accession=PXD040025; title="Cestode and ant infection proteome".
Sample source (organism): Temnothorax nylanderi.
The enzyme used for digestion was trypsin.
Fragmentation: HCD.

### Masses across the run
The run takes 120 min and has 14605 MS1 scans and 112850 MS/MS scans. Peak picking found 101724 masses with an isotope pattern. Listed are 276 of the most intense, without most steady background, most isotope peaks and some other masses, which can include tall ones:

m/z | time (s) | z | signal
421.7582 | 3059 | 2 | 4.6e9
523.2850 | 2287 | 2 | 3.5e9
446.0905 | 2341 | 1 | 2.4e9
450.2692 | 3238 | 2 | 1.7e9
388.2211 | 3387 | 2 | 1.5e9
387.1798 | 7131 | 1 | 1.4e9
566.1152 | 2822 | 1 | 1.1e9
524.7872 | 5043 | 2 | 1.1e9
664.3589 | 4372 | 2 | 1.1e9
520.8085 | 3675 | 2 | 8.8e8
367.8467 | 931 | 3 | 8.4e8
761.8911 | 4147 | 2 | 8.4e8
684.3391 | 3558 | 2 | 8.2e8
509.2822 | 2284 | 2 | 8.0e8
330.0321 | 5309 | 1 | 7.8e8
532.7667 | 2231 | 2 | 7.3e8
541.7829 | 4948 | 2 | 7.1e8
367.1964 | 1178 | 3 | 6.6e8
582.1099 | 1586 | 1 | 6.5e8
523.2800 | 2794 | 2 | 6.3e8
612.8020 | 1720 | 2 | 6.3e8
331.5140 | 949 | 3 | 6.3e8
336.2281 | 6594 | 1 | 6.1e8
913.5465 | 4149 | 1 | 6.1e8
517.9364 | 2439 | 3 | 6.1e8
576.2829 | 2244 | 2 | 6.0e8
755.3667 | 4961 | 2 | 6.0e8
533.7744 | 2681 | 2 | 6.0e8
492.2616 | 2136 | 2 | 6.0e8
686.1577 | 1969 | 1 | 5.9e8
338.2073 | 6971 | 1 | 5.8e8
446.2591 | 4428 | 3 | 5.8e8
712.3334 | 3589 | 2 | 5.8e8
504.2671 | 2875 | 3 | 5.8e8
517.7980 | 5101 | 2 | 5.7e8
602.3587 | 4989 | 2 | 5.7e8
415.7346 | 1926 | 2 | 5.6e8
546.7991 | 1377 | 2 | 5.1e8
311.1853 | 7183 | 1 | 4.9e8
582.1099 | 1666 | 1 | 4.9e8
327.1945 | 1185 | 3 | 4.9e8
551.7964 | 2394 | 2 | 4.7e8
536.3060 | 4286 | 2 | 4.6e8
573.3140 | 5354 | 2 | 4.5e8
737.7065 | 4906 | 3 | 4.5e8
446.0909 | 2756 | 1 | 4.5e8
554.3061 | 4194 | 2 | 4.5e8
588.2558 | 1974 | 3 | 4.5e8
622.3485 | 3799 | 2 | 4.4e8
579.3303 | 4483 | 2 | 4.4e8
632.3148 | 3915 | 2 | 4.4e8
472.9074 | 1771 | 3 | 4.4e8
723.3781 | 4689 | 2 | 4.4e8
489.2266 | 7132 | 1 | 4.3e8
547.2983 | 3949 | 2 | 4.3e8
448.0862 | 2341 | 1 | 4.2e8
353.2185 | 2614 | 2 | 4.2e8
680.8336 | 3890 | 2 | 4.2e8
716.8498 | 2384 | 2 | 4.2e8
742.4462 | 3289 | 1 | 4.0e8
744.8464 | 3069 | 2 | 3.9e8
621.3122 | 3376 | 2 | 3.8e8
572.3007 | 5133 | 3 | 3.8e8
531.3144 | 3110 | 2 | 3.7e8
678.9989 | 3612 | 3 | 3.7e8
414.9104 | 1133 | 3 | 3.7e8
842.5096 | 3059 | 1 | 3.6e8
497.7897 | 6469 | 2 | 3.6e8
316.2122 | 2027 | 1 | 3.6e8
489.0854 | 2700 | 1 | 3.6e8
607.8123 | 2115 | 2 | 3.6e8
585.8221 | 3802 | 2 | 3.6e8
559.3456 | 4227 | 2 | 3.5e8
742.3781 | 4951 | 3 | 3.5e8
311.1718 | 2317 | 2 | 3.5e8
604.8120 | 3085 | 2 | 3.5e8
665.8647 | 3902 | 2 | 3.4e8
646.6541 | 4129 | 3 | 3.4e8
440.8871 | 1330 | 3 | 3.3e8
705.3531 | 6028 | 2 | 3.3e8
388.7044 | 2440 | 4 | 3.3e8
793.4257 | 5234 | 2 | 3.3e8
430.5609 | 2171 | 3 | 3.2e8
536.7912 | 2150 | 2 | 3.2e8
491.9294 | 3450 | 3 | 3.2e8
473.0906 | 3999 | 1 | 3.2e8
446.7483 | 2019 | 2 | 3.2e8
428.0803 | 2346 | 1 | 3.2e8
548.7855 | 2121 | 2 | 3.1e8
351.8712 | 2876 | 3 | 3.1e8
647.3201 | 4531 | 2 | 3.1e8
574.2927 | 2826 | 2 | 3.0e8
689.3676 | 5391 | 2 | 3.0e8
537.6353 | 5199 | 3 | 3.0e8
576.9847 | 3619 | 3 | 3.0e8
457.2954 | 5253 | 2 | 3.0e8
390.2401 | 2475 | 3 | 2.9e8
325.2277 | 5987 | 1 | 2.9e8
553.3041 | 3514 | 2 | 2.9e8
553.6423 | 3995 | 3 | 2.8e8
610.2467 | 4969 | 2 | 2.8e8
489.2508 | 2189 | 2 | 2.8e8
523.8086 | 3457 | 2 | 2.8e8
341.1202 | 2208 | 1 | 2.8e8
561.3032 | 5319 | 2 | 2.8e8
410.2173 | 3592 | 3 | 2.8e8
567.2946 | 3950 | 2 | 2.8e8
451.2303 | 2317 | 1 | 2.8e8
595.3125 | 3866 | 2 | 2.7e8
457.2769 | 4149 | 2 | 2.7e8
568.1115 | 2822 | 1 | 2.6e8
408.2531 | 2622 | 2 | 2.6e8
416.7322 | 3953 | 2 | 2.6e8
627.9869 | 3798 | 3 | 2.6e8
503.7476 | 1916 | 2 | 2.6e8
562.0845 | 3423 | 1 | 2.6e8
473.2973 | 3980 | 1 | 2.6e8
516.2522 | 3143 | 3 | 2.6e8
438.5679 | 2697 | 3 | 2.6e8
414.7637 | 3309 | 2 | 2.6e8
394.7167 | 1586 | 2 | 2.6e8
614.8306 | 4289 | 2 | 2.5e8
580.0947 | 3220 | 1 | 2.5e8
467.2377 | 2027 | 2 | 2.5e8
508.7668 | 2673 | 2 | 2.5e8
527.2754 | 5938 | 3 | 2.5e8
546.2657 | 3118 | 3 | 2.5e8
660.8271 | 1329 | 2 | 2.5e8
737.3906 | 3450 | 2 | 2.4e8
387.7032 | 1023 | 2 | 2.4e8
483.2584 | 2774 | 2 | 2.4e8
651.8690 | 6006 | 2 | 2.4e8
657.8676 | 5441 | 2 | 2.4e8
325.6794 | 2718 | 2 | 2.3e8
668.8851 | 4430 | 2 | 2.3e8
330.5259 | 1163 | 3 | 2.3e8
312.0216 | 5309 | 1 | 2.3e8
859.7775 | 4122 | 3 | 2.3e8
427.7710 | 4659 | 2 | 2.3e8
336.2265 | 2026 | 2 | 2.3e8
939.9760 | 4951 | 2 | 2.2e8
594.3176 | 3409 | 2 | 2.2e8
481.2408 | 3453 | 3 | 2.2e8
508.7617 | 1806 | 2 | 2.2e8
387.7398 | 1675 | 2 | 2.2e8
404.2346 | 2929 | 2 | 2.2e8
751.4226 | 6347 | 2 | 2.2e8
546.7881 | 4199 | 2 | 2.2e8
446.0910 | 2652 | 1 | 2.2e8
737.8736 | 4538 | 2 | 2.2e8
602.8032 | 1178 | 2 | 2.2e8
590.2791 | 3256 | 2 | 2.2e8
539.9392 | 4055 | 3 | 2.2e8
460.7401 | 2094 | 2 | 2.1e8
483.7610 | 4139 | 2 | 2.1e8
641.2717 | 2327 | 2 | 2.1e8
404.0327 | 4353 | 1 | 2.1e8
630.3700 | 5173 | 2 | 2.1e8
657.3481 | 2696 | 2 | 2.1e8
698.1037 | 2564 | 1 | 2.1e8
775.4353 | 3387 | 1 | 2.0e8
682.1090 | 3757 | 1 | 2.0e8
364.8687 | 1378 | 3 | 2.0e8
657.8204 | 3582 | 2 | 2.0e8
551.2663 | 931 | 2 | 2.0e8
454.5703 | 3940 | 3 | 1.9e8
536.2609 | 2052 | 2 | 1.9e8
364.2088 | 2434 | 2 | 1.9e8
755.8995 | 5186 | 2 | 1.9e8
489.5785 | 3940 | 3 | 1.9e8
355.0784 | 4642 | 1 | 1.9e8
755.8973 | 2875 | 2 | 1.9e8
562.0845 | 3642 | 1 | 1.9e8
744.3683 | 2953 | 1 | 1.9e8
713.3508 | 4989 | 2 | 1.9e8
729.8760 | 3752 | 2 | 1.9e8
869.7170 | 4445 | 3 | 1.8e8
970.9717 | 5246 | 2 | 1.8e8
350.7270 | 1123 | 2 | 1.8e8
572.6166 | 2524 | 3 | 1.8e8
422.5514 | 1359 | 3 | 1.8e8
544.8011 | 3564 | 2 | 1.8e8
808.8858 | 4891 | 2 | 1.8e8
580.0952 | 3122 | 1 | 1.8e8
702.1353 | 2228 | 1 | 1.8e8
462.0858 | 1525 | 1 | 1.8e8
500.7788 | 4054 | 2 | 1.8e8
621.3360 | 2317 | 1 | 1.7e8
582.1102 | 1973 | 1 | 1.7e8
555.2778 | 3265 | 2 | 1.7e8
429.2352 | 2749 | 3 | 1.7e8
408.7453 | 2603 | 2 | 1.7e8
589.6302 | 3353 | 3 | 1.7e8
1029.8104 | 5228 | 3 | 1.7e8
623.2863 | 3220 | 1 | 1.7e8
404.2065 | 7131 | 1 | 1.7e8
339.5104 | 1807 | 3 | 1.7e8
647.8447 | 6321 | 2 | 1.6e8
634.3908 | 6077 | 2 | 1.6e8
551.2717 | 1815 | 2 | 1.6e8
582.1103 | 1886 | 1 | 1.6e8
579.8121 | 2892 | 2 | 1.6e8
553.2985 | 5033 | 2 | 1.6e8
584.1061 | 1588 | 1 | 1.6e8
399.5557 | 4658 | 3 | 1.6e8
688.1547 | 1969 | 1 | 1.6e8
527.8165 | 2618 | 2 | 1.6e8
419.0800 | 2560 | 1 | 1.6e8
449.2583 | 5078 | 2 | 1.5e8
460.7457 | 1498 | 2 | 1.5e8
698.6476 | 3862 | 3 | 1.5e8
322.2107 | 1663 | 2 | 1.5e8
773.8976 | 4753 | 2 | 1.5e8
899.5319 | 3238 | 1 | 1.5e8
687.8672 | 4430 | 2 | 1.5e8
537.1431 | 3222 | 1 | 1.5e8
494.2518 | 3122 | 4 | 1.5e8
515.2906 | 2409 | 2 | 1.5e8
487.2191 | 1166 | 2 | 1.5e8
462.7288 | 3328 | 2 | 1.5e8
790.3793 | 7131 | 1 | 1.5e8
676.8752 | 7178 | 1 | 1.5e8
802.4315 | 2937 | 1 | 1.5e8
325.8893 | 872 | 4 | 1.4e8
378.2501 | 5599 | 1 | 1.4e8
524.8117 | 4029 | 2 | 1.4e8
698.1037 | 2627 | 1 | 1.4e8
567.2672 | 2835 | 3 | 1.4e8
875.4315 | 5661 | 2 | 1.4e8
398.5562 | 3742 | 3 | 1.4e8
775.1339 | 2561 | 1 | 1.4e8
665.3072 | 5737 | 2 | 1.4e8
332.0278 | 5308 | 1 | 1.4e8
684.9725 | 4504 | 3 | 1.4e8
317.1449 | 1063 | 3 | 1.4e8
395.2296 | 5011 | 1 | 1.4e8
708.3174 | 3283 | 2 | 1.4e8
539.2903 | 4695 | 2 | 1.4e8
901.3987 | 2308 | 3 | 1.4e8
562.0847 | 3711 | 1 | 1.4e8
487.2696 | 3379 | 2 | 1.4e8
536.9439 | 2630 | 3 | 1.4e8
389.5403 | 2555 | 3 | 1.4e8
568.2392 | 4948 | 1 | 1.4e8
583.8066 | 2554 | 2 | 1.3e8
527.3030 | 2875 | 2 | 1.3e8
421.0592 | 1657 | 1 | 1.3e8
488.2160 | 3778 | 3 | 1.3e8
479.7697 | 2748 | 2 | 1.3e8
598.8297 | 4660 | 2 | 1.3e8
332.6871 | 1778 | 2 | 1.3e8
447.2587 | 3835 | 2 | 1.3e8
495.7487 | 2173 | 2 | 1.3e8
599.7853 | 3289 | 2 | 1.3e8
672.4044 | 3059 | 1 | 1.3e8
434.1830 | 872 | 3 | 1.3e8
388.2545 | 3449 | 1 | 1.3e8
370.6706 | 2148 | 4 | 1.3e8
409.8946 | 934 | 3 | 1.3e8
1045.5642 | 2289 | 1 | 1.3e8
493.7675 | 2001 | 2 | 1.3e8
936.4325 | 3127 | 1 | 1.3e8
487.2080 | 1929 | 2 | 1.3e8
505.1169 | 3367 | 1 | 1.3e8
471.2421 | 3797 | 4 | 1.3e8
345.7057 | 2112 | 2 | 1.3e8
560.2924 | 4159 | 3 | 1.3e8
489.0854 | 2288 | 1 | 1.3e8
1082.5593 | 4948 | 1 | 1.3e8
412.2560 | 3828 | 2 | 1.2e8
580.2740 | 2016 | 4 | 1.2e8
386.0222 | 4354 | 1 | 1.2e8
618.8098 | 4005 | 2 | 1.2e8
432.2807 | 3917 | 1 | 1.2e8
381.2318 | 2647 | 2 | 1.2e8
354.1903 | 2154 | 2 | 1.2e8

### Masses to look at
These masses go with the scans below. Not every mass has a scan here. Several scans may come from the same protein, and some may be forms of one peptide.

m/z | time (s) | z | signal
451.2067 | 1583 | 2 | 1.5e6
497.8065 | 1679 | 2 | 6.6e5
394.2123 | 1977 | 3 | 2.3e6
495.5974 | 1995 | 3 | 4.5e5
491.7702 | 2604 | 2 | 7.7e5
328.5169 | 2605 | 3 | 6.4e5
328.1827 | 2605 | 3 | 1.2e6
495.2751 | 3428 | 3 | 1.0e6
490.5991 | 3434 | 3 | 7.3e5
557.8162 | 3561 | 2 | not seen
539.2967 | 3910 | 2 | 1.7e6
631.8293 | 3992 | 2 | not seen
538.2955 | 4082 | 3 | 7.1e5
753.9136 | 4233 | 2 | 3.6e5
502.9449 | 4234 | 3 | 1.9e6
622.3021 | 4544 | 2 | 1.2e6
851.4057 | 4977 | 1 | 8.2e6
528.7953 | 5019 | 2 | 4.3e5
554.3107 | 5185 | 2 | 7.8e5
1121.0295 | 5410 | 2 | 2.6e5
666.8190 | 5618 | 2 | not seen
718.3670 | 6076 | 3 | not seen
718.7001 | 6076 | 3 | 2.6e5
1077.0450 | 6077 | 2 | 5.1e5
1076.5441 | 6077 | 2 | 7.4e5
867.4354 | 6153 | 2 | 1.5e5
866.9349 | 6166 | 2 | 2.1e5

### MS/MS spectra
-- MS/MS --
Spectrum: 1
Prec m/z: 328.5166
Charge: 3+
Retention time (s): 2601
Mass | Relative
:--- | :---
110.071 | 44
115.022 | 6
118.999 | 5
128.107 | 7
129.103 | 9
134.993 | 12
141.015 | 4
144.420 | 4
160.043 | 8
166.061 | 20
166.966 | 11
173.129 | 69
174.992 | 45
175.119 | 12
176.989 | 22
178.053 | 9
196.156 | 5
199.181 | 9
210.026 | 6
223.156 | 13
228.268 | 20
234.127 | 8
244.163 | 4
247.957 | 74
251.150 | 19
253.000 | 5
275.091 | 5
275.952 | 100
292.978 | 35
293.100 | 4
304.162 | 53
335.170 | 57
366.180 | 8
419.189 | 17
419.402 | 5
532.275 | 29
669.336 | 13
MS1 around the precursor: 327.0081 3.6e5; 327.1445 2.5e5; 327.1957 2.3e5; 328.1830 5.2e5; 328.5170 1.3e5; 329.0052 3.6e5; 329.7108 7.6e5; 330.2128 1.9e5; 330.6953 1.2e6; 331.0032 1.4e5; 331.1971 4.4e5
Leading candidate: SIIHIDER via the M+1 peak (prob. 0.99)
Assigned peaks: immonium H = 110.071, a2 = 173.129, y1 = 175.119, y2 = 304.162, y5(2+) = 335.170, int(HID) = 366.180, y3 = 419.189, y4 = 532.275, y5 = 669.336

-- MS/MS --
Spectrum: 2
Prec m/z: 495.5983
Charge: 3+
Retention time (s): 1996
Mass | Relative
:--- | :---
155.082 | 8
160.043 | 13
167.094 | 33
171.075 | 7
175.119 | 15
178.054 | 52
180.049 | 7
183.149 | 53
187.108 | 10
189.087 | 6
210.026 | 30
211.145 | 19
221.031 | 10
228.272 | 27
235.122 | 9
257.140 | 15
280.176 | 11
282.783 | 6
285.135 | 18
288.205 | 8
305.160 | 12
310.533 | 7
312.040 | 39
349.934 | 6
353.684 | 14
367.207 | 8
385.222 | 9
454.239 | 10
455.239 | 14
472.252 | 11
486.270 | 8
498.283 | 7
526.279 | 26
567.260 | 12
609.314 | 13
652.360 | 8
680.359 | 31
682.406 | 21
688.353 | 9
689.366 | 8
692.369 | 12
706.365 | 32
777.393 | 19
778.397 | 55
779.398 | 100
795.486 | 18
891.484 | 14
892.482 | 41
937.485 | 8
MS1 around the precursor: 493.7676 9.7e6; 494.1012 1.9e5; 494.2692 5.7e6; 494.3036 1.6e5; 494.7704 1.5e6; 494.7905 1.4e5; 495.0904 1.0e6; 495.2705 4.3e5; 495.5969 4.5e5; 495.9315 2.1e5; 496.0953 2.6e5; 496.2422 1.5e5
Leading candidate: HFGLAPGVPHSHTK (prob. 0.99)
Assigned peaks: a2 = 257.140, b2 = 285.135, y5(2+) = 305.160, y6(2+) = 353.684, y3-H2O = 367.207, y3 = 385.222, y4-H2O = 454.239, b4 = 455.239, y4 = 472.252, a5 = 498.283, b5 = 526.279, y5 = 609.314, a7 = 652.360, b7 = 680.359, y6-H2O = 688.353, y6 = 706.365

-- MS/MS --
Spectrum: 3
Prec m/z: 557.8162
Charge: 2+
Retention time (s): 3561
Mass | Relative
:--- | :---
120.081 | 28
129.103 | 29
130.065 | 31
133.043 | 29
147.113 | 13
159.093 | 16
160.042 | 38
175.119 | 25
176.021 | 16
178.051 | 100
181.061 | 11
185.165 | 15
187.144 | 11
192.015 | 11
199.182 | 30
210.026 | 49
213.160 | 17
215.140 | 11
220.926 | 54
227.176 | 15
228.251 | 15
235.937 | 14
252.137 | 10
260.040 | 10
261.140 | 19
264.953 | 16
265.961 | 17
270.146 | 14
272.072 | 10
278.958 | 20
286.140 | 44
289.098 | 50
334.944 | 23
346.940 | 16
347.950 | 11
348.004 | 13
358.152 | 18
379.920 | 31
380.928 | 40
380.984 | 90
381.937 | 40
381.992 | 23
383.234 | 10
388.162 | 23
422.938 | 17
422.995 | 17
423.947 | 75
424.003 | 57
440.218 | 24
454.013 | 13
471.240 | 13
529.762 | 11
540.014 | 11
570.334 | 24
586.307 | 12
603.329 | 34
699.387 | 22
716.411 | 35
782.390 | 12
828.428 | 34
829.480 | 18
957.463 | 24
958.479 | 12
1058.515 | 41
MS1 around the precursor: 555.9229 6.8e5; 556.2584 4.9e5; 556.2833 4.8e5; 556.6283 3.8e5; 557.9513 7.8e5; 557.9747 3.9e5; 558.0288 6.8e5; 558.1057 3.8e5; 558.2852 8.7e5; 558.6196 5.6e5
Leading candidate: GDLLIYGHVK (prob. 0.65)
Assigned peaks: y1-H2O = 129.103, y1 = 147.113, b3 = 286.140, y3 = 383.234, y5-NH3 = 586.307, y5 = 603.329, y6-NH3 = 699.387, y6 = 716.411, y7 = 829.480

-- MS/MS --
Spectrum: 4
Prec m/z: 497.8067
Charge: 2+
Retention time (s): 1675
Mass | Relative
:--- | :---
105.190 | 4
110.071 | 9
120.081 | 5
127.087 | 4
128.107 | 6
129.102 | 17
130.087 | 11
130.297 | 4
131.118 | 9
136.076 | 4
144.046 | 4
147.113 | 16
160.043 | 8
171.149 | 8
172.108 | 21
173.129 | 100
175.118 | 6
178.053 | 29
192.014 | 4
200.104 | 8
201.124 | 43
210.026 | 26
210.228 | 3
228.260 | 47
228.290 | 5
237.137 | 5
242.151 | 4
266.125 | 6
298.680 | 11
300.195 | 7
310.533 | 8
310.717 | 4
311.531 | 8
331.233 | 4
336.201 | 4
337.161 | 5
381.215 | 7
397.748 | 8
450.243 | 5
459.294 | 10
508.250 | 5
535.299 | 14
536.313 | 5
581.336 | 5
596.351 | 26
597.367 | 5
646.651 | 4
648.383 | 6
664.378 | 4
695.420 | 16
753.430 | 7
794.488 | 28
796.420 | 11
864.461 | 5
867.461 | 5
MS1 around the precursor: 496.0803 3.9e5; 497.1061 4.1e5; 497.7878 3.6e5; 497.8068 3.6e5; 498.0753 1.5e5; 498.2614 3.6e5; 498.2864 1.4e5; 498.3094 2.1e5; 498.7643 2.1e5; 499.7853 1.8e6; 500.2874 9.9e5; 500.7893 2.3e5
Leading candidate: TVVVHQALK (prob. 0.99)
Assigned peaks: immonium H = 110.071, y1-H2O = 129.102, y1-NH3 = 130.087, y1 = 147.113, int(QA-CO) = 172.108, a2 = 173.129, int(QA) = 200.104, b2 = 201.124, int(VH) = 237.137, int(HQ) = 266.125, y5(2+) = 298.680, b3 = 300.195, y3 = 331.233, int(VVH) = 336.201, int(HQA) = 337.161, y7(2+) = 397.748, y4 = 459.294, b5 = 536.313, y5 = 596.351, b6 = 664.378, y6 = 695.420, y7 = 794.488

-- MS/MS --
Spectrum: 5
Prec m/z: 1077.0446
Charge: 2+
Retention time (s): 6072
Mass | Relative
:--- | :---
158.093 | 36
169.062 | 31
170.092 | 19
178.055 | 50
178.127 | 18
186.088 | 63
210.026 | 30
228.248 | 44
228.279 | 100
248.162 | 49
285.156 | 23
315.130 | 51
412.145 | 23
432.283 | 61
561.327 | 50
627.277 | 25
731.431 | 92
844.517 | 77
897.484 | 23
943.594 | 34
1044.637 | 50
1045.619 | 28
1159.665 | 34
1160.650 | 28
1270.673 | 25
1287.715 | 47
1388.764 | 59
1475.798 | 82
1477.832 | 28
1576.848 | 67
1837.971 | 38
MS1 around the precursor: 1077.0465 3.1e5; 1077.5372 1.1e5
Leading candidate: NAEGGFTSTQDTVLGLEALTK via the M+1 peak (prob. 0.99)
Assigned peaks: a2 = 158.093, b2-NH3 = 169.062, b2 = 186.088, y2 = 248.162, b3 = 315.130, b5-NH3 = 412.145, y4 = 432.283, y5 = 561.327, y7 = 731.431, y8 = 844.517, y9 = 943.594, y10 = 1044.637, y11 = 1159.665, y12 = 1287.715, y13 = 1388.764, y14 = 1475.798, y15 = 1576.848, y18 = 1837.971

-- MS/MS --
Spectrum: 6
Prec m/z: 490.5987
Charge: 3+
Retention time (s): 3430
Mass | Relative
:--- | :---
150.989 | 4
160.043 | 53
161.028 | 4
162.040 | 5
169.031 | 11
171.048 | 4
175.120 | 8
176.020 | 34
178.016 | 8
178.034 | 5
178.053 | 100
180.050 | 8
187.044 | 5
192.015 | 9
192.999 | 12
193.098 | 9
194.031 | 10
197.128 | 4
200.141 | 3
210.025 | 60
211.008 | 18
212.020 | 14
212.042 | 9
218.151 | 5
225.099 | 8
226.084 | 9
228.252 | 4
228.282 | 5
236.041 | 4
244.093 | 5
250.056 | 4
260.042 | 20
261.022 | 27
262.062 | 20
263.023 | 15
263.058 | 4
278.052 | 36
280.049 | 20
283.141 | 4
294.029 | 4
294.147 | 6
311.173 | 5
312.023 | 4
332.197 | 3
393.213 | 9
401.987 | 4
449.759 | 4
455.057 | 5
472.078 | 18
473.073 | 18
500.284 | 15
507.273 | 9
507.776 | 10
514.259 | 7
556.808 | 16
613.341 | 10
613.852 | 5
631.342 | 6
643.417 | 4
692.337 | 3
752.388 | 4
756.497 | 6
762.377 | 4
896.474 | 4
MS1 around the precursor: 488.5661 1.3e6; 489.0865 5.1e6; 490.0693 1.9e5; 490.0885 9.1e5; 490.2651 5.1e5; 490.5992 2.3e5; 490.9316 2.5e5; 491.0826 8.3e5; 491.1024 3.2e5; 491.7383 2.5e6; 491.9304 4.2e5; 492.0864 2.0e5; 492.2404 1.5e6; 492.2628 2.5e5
Leading candidate: ENIVDRLEPANAK via the M+1 peak (prob. 0.90)
Assigned peaks: y2-H2O = 200.141, y2 = 218.151, b2-H2O = 226.084, b2 = 244.093, y3 = 332.197, y8(2+) = 449.759, y5 = 500.284, y9(2+) = 507.273, y9(2+) M+1 = 507.776, y10(2+) = 556.808

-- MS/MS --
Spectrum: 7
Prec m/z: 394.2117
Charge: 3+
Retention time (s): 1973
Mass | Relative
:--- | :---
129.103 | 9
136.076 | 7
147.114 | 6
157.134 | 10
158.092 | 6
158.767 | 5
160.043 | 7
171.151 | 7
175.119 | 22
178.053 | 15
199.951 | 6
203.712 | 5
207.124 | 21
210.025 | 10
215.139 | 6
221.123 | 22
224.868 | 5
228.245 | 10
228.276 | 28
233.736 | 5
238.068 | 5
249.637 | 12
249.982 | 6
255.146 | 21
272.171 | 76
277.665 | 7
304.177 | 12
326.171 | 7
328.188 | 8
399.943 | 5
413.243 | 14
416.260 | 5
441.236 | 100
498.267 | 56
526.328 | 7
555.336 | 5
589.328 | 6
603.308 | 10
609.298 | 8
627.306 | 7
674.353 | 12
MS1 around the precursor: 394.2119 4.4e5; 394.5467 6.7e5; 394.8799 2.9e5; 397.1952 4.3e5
Leading candidate: RFHIEPEPR (prob. 0.99)
Assigned peaks: y1-NH3 = 158.092, y1 = 175.119, b3(2+) = 221.123, y4(2+) = 249.637, y2-NH3 = 255.146, y2 = 272.171, b4(2+) = 277.665, b2 = 304.177, a3 = 413.243, b3 = 441.236, y4 = 498.267, y5-H2O = 609.298, y5 = 627.306

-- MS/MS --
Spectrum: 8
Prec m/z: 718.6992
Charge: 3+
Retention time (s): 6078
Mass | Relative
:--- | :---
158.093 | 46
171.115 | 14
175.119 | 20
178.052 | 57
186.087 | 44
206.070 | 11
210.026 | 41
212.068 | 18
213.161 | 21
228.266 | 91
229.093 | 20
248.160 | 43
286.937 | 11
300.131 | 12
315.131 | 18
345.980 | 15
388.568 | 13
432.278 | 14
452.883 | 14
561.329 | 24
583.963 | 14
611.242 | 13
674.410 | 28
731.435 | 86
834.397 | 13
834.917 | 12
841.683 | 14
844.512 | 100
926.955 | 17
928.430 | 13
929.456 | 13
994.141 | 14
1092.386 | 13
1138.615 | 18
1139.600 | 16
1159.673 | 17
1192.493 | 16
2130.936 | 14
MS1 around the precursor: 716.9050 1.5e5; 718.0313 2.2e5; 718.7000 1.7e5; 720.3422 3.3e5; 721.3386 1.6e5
Leading candidate: NAEGGFTSTQDTVLGLEALTK via the M+2 peak (prob. 0.90)
Assigned peaks: a2 = 158.093, int(LG) = 171.115, b2 = 186.087, int(VL) = 213.161, y2 = 248.160, b3 = 315.131, y4 = 432.278, y5 = 561.329, y6 = 674.410, y7 = 731.435, y8 = 844.512, y11 = 1159.673, b12-NH3 = 1192.493

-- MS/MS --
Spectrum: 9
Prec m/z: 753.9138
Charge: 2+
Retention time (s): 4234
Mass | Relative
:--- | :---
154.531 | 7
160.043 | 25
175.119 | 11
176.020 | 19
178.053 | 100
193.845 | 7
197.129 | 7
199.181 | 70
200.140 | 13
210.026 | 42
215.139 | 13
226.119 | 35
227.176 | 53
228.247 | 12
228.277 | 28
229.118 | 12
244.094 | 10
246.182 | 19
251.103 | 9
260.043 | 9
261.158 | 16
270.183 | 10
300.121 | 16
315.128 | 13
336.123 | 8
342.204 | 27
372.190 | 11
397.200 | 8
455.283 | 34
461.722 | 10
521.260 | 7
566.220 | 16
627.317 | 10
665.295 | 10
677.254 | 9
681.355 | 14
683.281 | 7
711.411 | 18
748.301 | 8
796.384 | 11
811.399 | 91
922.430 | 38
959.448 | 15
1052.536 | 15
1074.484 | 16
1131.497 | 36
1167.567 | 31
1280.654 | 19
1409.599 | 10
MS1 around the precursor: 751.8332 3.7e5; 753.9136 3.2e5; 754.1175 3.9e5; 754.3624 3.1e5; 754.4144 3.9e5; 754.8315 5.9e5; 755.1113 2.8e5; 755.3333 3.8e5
Leading candidate: LLLDIQPSHEDVK (prob. 0.99)
Assigned peaks: a2 = 199.181, b2 = 227.176, y2 = 246.182, int(LLD) = 342.204, y7-H2O(2+) = 397.200, b4 = 455.283, y8-NH3(2+) = 461.722, int(PSHED) = 566.220, y5 = 627.317, int(PSHEDV) = 665.295, y7 = 811.399, y8-NH3 = 922.430, y9 = 1052.536, y10 = 1167.567, y11 = 1280.654
Likely interfering peptide: VDYGDYDELYTR (2+, m/z 754.83): y1 = 175.119, y5 = 681.355, y6 = 796.384, y7 = 959.448, y8 = 1074.484, y9 = 1131.497, y11 = 1409.599

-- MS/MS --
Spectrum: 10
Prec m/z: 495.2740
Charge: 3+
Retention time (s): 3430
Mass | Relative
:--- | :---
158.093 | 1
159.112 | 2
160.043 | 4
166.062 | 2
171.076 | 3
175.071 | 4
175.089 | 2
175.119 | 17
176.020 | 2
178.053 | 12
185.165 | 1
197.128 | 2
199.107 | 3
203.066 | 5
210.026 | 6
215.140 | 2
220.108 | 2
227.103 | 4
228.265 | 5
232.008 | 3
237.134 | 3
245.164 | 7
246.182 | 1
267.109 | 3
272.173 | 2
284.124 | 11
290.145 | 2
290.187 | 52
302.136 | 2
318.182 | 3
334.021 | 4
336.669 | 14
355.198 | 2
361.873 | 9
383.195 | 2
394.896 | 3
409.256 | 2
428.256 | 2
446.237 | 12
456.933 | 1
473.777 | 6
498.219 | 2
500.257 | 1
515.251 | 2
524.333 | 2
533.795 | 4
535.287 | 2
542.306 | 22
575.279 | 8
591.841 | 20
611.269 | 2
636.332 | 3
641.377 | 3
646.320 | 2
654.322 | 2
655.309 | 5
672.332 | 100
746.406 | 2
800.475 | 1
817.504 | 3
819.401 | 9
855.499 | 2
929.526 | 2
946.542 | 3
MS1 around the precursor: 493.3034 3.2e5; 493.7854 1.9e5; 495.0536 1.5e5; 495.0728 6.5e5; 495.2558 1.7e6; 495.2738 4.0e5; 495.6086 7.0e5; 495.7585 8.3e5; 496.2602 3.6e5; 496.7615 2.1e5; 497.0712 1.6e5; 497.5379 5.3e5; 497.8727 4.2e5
Leading candidate: DSVVHEYILRPR (prob. 0.99)
Assigned peaks: y1-NH3 = 158.093, a2 = 175.071, y1 = 175.119, b2 = 203.066, y2 = 272.173, b3-H2O = 284.124, b3 = 302.136, b4-H2O = 383.195, y9(3+) = 394.896, y6(2+) = 409.256, y11(3+) = 456.933, y7(2+) = 473.777, y4-NH3 = 524.333, y8-NH3(2+) = 533.795, y8(2+) = 542.306, y9(2+) = 591.841, y10(2+) = 641.377, y6-NH3 = 800.475, y6 = 817.504, y7-NH3 = 929.526, y7 = 946.542

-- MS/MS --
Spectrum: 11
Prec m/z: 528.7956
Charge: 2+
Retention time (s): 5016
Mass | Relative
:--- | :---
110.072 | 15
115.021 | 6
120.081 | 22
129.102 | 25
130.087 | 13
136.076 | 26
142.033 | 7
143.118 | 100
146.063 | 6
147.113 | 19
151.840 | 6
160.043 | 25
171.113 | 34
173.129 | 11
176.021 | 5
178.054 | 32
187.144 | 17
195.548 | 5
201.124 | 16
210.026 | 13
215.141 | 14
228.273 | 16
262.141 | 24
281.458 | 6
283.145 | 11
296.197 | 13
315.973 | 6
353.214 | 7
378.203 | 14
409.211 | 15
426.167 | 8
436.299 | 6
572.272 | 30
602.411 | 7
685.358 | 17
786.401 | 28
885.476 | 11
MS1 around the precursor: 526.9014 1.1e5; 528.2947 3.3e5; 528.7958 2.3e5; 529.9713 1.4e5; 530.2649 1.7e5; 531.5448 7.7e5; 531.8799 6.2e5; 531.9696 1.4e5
Leading candidate: GIVTIYFDK via the M+1 peak (prob. 0.99)
Assigned peaks: immonium F = 120.081, y1-H2O = 129.102, y1-NH3 = 130.087, immonium Y = 136.076, a2 = 143.118, y1 = 147.113, b2 = 171.113, int(VT-CO) = 173.129, int(TI-CO) = 187.144, int(VT) = 201.124, int(TI) = 215.141, y2 = 262.141, b4-H2O = 353.214, int(TIY) = 378.203, y3 = 409.211, int(YFD) = 426.167, y4 = 572.272, y5 = 685.358, y6 = 786.401, y7 = 885.476

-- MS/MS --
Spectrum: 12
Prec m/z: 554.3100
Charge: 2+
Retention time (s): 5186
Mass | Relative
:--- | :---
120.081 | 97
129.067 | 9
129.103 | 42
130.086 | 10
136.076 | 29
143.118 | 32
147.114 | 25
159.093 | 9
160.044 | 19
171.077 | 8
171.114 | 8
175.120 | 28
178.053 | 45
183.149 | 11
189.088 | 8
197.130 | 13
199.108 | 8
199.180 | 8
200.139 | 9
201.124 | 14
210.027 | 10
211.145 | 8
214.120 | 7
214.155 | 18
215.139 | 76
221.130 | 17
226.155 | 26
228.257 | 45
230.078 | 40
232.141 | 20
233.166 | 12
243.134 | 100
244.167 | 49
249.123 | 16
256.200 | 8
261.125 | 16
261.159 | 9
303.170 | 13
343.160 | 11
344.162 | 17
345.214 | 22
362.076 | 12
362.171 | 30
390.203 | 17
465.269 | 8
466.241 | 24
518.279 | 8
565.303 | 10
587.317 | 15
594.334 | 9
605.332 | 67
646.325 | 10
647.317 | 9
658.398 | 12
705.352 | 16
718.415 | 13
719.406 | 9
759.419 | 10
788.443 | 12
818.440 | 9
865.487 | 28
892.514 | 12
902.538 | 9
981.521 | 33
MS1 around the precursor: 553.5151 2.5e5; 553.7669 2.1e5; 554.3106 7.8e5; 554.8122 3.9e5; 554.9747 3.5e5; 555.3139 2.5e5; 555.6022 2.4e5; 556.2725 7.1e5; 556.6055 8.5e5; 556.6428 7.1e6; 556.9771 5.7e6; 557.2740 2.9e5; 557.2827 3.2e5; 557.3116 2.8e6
Leading candidate: LEFLPYTPK (prob. 0.99)
Assigned peaks: immonium F = 120.081, y1-H2O = 129.103, y1-NH3 = 130.086, immonium Y = 136.076, y1 = 147.114, int(TP-CO) = 171.114, int(LP-CO) = 183.149, int(TP) = 199.108, int(LP) = 211.145, a2 = 215.139, y2-H2O = 226.155, int(FL-CO) = 233.166, b2 = 243.134, y2 = 244.167, int(PY) = 261.125, int(FL) = 261.159, y5(2+) = 303.170, int(PYT-H2O) = 344.162, y3 = 345.214, int(PYT) = 362.171, b3 = 390.203, y5-H2O = 587.317, y5 = 605.332, y6 = 718.415, y7 = 865.487

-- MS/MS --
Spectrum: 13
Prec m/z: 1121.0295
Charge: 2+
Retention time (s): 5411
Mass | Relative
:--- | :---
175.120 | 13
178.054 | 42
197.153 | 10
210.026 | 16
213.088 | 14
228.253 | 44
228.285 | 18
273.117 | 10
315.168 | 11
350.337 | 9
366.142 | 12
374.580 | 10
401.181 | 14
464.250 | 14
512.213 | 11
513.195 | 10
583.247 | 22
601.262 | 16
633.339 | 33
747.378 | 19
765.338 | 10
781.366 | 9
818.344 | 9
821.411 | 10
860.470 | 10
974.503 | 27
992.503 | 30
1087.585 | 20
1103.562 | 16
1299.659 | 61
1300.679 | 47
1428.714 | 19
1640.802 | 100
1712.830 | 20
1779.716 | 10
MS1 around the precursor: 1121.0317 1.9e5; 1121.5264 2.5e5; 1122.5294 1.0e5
Leading candidate: EAGSGQAPDEPDINLNPVFDR (prob. 0.90)
Assigned peaks: y1 = 175.120, int(PD) = 213.088, y2-NH3 = 273.117, b6-H2O = 512.213, b6-NH3 = 513.195, b7-H2O = 583.247, b7 = 601.262, y5 = 633.339, y6 = 747.378, y7 = 860.470, y8 = 974.503, y9 = 1087.585, y11 = 1299.659, y12 = 1428.714, y14 = 1640.802

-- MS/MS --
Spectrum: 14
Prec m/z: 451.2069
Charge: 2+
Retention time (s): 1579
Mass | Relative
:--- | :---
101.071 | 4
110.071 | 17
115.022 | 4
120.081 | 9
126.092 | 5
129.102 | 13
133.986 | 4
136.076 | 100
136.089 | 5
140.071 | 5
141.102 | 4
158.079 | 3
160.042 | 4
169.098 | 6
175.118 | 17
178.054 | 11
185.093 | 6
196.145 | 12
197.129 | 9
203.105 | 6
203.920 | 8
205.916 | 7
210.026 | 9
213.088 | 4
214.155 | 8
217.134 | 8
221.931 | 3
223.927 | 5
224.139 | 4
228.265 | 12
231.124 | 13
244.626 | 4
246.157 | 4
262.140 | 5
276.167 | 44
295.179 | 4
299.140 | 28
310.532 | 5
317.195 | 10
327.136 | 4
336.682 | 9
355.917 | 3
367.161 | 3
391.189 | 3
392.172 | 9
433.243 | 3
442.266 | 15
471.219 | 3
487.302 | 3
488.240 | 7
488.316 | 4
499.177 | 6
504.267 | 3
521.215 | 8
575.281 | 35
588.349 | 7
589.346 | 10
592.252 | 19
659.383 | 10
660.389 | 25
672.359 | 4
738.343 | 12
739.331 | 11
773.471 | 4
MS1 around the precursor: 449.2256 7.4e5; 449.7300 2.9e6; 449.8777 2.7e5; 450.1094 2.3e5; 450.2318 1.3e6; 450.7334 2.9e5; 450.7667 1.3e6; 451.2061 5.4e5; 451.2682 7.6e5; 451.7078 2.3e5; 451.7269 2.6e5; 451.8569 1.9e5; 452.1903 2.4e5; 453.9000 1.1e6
Leading candidate: YYSPDTR (prob. 0.99)
Assigned peaks: immonium Y = 136.076, y1 = 175.118, y4(2+) = 244.626, y2 = 276.167, a2 = 299.140, b2 = 327.136, y3 = 391.189, y4-NH3 = 471.219, y4 = 488.240, y5 = 575.281, y6 = 738.343

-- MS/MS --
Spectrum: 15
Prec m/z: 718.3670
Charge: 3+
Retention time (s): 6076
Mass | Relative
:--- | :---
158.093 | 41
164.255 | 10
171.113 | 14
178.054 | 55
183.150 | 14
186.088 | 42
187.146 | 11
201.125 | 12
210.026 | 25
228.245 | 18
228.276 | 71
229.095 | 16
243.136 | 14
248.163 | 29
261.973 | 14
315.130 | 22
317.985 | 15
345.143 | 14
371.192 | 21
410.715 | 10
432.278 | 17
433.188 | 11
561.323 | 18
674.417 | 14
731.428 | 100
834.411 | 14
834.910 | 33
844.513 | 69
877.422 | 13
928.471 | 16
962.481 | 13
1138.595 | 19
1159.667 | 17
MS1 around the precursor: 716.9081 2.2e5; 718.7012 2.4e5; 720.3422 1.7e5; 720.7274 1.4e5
Leading candidate: NAEGGFTSTQDTVLGLEALTK via the M+1 peak (prob. 0.90)
Assigned peaks: a2 = 158.093, int(LG) = 171.113, b2 = 186.088, int(TV) = 201.125, int(LE) = 243.136, y2 = 248.163, b3 = 315.130, int(TQD) = 345.143, int(GLEA) = 371.192, y4 = 432.278, y5 = 561.323, y6 = 674.417, y7 = 731.428, y8 = 844.513, y11 = 1159.667

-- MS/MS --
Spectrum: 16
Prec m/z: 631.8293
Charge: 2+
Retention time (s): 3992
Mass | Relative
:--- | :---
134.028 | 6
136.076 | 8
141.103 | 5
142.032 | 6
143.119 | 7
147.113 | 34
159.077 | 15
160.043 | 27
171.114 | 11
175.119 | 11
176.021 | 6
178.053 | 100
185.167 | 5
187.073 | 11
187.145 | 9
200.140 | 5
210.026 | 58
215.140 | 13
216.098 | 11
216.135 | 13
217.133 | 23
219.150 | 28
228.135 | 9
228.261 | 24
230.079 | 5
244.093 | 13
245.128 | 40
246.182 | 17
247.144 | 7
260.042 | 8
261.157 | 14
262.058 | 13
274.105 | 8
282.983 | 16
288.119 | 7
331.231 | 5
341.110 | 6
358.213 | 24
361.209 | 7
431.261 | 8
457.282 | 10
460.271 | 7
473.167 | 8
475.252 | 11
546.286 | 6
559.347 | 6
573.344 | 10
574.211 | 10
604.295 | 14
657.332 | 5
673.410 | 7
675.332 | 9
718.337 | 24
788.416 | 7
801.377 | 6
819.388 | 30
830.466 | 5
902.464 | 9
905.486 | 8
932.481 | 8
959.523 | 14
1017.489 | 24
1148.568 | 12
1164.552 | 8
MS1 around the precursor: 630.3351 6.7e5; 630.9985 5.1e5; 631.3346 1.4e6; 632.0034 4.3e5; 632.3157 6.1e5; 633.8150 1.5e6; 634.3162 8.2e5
Leading candidate: LGGETNMVEALK via the M+1 peak (prob. 0.90)
Assigned peaks: a2 = 143.119, y1 = 147.113, b2 = 171.114, a3 = 200.140, b3 = 228.135, y3 = 331.231, y4 = 460.271, y5 = 559.347, y8 = 905.486, y9-NH3 = 1017.489, y11 = 1148.568

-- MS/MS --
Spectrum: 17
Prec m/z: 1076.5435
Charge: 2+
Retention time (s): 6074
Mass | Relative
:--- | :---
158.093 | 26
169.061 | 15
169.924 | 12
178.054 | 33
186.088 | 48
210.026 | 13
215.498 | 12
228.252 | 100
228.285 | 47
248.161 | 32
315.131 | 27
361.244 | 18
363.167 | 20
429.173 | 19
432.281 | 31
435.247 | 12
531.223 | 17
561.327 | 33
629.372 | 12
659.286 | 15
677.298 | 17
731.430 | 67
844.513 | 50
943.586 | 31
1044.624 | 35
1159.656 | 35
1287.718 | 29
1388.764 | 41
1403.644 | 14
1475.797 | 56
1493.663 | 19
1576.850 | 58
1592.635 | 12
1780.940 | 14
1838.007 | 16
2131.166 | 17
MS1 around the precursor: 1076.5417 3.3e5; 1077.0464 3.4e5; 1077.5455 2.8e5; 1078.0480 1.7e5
Leading candidate: NAEGGFTSTQDTVLGLEALTK (prob. 0.99)
Assigned peaks: a2 = 158.093, b2-NH3 = 169.061, b2 = 186.088, y2 = 248.161, b3 = 315.131, y3 = 361.244, int(GGFT) = 363.167, b5 = 429.173, y4 = 432.281, y5 = 561.327, b7-H2O = 659.286, b7 = 677.298, y7 = 731.430, y8 = 844.513, y9 = 943.586, y10 = 1044.624, y11 = 1159.656, y12 = 1287.718, y13 = 1388.764, b14-H2O = 1403.644, y14 = 1475.797, y15 = 1576.850, y17 = 1780.940

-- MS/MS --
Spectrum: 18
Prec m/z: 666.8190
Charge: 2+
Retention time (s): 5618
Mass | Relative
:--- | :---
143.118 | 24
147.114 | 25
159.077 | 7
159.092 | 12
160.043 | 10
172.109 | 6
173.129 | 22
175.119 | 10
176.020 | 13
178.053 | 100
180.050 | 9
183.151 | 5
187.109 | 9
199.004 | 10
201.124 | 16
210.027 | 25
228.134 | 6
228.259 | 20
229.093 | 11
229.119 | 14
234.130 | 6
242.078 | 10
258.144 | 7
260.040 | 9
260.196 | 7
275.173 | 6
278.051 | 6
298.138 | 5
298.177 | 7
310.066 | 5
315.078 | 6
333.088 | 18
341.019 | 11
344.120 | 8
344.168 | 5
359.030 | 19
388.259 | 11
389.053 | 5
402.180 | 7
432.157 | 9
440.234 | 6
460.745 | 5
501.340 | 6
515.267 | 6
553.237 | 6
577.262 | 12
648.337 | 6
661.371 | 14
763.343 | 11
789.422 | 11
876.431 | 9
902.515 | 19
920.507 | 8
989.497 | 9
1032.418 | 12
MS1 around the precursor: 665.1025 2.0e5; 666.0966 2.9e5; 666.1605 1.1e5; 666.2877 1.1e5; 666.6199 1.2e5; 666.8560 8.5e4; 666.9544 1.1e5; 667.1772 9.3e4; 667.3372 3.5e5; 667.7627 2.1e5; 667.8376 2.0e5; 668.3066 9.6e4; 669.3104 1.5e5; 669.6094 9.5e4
Leading candidate: NNDLLWWEDK (prob. 0.80)
Assigned peaks: y1 = 147.114, immonium W = 159.092, b2 = 229.093, b3 = 344.120, y4 = 577.262, y5 = 763.343, y6 = 876.431

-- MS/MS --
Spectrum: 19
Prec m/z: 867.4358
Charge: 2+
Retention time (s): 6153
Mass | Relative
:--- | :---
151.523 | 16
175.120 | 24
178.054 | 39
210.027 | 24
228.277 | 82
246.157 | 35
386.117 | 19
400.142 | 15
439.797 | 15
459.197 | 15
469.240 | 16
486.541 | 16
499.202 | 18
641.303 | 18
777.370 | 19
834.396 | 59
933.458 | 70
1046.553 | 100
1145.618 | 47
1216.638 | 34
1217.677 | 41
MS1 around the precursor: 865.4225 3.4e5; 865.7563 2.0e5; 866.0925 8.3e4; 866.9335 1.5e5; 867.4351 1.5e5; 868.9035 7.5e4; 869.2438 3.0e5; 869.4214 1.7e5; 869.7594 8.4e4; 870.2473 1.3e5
Leading candidate: ENC(+57.02)LAVIVGTVTDDAR via the M+1 peak (prob. 0.99)
Assigned peaks: y1 = 175.120, y2 = 246.157, b3-H2O = 386.117, b4-H2O = 499.202, y7 = 777.370, y8 = 834.396, y9 = 933.458, y10 = 1046.553, y11 = 1145.618, y12 = 1216.638

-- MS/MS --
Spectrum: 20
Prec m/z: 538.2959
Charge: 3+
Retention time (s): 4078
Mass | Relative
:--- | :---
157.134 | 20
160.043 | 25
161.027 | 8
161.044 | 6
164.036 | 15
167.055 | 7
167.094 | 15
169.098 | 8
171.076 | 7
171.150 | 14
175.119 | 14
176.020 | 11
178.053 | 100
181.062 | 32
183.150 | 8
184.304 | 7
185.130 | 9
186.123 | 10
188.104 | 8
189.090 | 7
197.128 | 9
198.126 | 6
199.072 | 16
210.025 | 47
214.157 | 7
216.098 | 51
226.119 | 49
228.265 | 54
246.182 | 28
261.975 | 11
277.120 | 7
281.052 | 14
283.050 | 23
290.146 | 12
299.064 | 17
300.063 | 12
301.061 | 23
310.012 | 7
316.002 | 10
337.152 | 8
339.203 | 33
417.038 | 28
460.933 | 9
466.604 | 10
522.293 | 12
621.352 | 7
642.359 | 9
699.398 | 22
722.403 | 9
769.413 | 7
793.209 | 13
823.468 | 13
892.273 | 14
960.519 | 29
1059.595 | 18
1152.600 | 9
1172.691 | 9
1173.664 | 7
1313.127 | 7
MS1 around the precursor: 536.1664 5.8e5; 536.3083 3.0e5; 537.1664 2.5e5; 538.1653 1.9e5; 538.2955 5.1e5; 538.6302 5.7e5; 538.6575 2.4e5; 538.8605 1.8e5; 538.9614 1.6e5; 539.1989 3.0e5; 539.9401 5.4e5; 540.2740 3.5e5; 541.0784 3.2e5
Leading candidate: SQPQLVHTTVFEVK (prob. 0.99)
Assigned peaks: a2 = 188.104, b2-NH3 = 199.072, b2 = 216.098, y2 = 246.182, int(PQL) = 339.203, y4 = 522.293, y5 = 621.352, y11-NH3(2+) = 642.359, y12(2+) = 699.398, y6 = 722.403, y7 = 823.468, y8 = 960.519, y9 = 1059.595, y10 = 1172.691

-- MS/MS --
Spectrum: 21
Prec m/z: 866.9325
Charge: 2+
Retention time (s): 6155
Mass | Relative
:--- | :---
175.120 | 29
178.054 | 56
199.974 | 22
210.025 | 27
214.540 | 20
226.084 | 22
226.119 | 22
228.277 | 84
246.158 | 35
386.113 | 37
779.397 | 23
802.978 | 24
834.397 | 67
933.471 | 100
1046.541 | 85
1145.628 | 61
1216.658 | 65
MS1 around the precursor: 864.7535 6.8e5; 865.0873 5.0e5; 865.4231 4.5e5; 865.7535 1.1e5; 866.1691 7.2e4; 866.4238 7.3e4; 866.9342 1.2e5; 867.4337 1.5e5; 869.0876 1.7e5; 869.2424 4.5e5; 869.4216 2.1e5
Leading candidate: ENC(+57.02)LAVIVGTVTDDAR (prob. 0.90)
Assigned peaks: y1 = 175.120, b2-H2O = 226.084, y2 = 246.158, b3-H2O = 386.113, y8 = 834.397, y9 = 933.471, y10 = 1046.541, y11 = 1145.628, y12 = 1216.658

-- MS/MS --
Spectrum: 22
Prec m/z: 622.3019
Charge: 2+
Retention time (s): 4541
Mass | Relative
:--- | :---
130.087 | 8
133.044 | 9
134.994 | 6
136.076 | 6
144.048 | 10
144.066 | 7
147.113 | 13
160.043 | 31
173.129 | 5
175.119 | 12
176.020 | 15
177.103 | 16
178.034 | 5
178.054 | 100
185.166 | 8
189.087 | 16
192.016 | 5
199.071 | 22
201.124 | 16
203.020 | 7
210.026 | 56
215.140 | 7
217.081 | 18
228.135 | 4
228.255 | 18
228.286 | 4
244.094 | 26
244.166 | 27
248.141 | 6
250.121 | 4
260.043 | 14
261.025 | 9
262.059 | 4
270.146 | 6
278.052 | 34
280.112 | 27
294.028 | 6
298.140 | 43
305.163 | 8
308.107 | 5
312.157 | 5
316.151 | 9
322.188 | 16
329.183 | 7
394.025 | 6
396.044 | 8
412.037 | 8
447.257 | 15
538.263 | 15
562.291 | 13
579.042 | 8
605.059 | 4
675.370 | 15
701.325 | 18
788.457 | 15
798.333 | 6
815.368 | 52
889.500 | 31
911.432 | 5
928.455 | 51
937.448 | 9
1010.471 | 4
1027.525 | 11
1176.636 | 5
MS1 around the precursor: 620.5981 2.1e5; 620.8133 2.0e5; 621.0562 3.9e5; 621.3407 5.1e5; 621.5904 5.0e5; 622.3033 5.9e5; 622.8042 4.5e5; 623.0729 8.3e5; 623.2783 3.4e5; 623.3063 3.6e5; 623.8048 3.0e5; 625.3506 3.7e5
Leading candidate: DTVLNYSEFR (prob. 0.99)
Assigned peaks: immonium Y = 136.076, y1 = 175.119, a2 = 189.087, b2-H2O = 199.071, b2 = 217.081, b3-H2O = 298.140, y2-NH3 = 305.163, b3 = 316.151, y2 = 322.188, y4 = 538.263, y5 = 701.325, y6 = 815.368, y7-NH3 = 911.432, y7 = 928.455, y8 = 1027.525

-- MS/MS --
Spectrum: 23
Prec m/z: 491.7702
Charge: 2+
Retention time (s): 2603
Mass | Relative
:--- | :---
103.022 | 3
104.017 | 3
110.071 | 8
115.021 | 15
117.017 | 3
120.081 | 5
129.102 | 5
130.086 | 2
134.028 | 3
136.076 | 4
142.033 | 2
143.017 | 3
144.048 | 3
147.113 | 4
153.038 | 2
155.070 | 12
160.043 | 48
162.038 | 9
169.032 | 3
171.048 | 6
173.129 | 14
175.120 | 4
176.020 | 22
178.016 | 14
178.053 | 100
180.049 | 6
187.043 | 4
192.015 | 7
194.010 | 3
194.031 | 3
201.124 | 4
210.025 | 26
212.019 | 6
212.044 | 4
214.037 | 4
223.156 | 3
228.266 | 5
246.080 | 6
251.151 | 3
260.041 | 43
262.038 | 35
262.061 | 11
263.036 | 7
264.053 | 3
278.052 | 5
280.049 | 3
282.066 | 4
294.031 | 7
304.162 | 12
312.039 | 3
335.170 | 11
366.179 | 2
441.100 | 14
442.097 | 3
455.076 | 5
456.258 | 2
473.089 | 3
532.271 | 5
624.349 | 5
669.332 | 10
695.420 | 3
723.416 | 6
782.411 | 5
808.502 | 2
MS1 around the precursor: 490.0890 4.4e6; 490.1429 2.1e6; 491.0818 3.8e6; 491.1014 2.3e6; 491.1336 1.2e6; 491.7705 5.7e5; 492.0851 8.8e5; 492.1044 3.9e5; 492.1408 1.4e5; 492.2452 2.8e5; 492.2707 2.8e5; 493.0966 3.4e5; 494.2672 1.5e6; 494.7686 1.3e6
Leading candidate: SIIHIDER (prob. 0.90)
Assigned peaks: immonium H = 110.071, a2 = 173.129, y1 = 175.120, b2 = 201.124, y2 = 304.162, y5(2+) = 335.170, y4 = 532.271, y5 = 669.332, y6 = 782.411

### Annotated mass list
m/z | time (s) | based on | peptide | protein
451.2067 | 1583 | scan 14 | YYSPDTR | TEP1-F (A0A4V3SBS0)
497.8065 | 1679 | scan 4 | TVVVHQALK | TEP1-F (A0A4V3SBS0)
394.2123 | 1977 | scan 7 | RFHIEPEPR | TEP1-F (A0A4V3SBS0)
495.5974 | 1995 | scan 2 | HFGLAPGVPHSHTK | Large ribosomal subunit protein eL18 (A0A6J1QC53)
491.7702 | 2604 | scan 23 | SIIHIDER | TEP1-F (A0A4V3SBS0)
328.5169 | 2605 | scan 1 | SIIHIDER via the M+1 peak | TEP1-F (A0A4V3SBS0)
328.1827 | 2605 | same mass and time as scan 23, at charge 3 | SIIHIDER | TEP1-F (A0A4V3SBS0)
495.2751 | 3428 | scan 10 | DSVVHEYILRPR | TEP1-F (A0A4V3SBS0)
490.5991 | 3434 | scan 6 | ENIVDRLEPANAK via the M+1 peak | TEP1-F (A0A4V3SBS0)
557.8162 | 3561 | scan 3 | GDLLIYGHVK (uncertain) | TEP1-F (A0A4V3SBS0), if the peptide is right
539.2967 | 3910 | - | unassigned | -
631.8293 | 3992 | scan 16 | LGGETNMVEALK via the M+1 peak | TEP1-F (A0A4V3SBS0)
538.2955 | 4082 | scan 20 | SQPQLVHTTVFEVK | a variant or close relative of TEP1-F (A0A4V3SBS0)
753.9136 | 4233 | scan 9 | LLLDIQPSHEDVK | TEP1-F (A0A4V3SBS0)
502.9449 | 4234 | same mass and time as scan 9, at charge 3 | LLLDIQPSHEDVK | TEP1-F (A0A4V3SBS0)
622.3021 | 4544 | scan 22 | DTVLNYSEFR | TEP1-F (A0A4V3SBS0)
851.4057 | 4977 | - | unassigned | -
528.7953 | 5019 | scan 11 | GIVTIYFDK via the M+1 peak | TEP1-F (A0A4V3SBS0)
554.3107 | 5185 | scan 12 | LEFLPYTPK | TEP1-F (A0A4V3SBS0)
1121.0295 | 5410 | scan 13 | EAGSGQAPDEPDINLNPVFDR | TEP1-F (A0A4V3SBS0)
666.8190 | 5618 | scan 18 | NNDLLWWEDK (uncertain) | TEP1-F (A0A4V3SBS0), if the peptide is right
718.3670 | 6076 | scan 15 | NAEGGFTSTQDTVLGLEALTK via the M+1 peak | TEP1-F (A0A4V3SBS0)
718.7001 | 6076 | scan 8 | NAEGGFTSTQDTVLGLEALTK via the M+2 peak | TEP1-F (A0A4V3SBS0)
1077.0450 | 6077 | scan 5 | NAEGGFTSTQDTVLGLEALTK via the M+1 peak | TEP1-F (A0A4V3SBS0)
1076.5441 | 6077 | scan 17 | NAEGGFTSTQDTVLGLEALTK | TEP1-F (A0A4V3SBS0)
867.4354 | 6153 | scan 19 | ENC(+57.02)LAVIVGTVTDDAR via the M+1 peak | Large ribosomal subunit protein eL18 (A0A6J1QC53)
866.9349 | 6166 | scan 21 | ENC(+57.02)LAVIVGTVTDDAR | Large ribosomal subunit protein eL18 (A0A6J1QC53)

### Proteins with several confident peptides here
- Scans 1, 4, 5, 6, 7, 8, 9, 10, 11, 12, 13, 14, 15, 16, 17, 20, 22 and 23: 14 peptides of TEP1-F (DBV15_10848, A0A4V3SBS0, Temnothorax longispinosus) or of its close relatives. Scans 3 and 18 may belong here too.
- Scans 2, 19 and 21: 2 peptides of Large ribosomal subunit protein eL18 (LOC112458780, A0A6J1QC53, Temnothorax curvispinosus). These scans cover residues 76-91 and 151-164 of its 188 residues.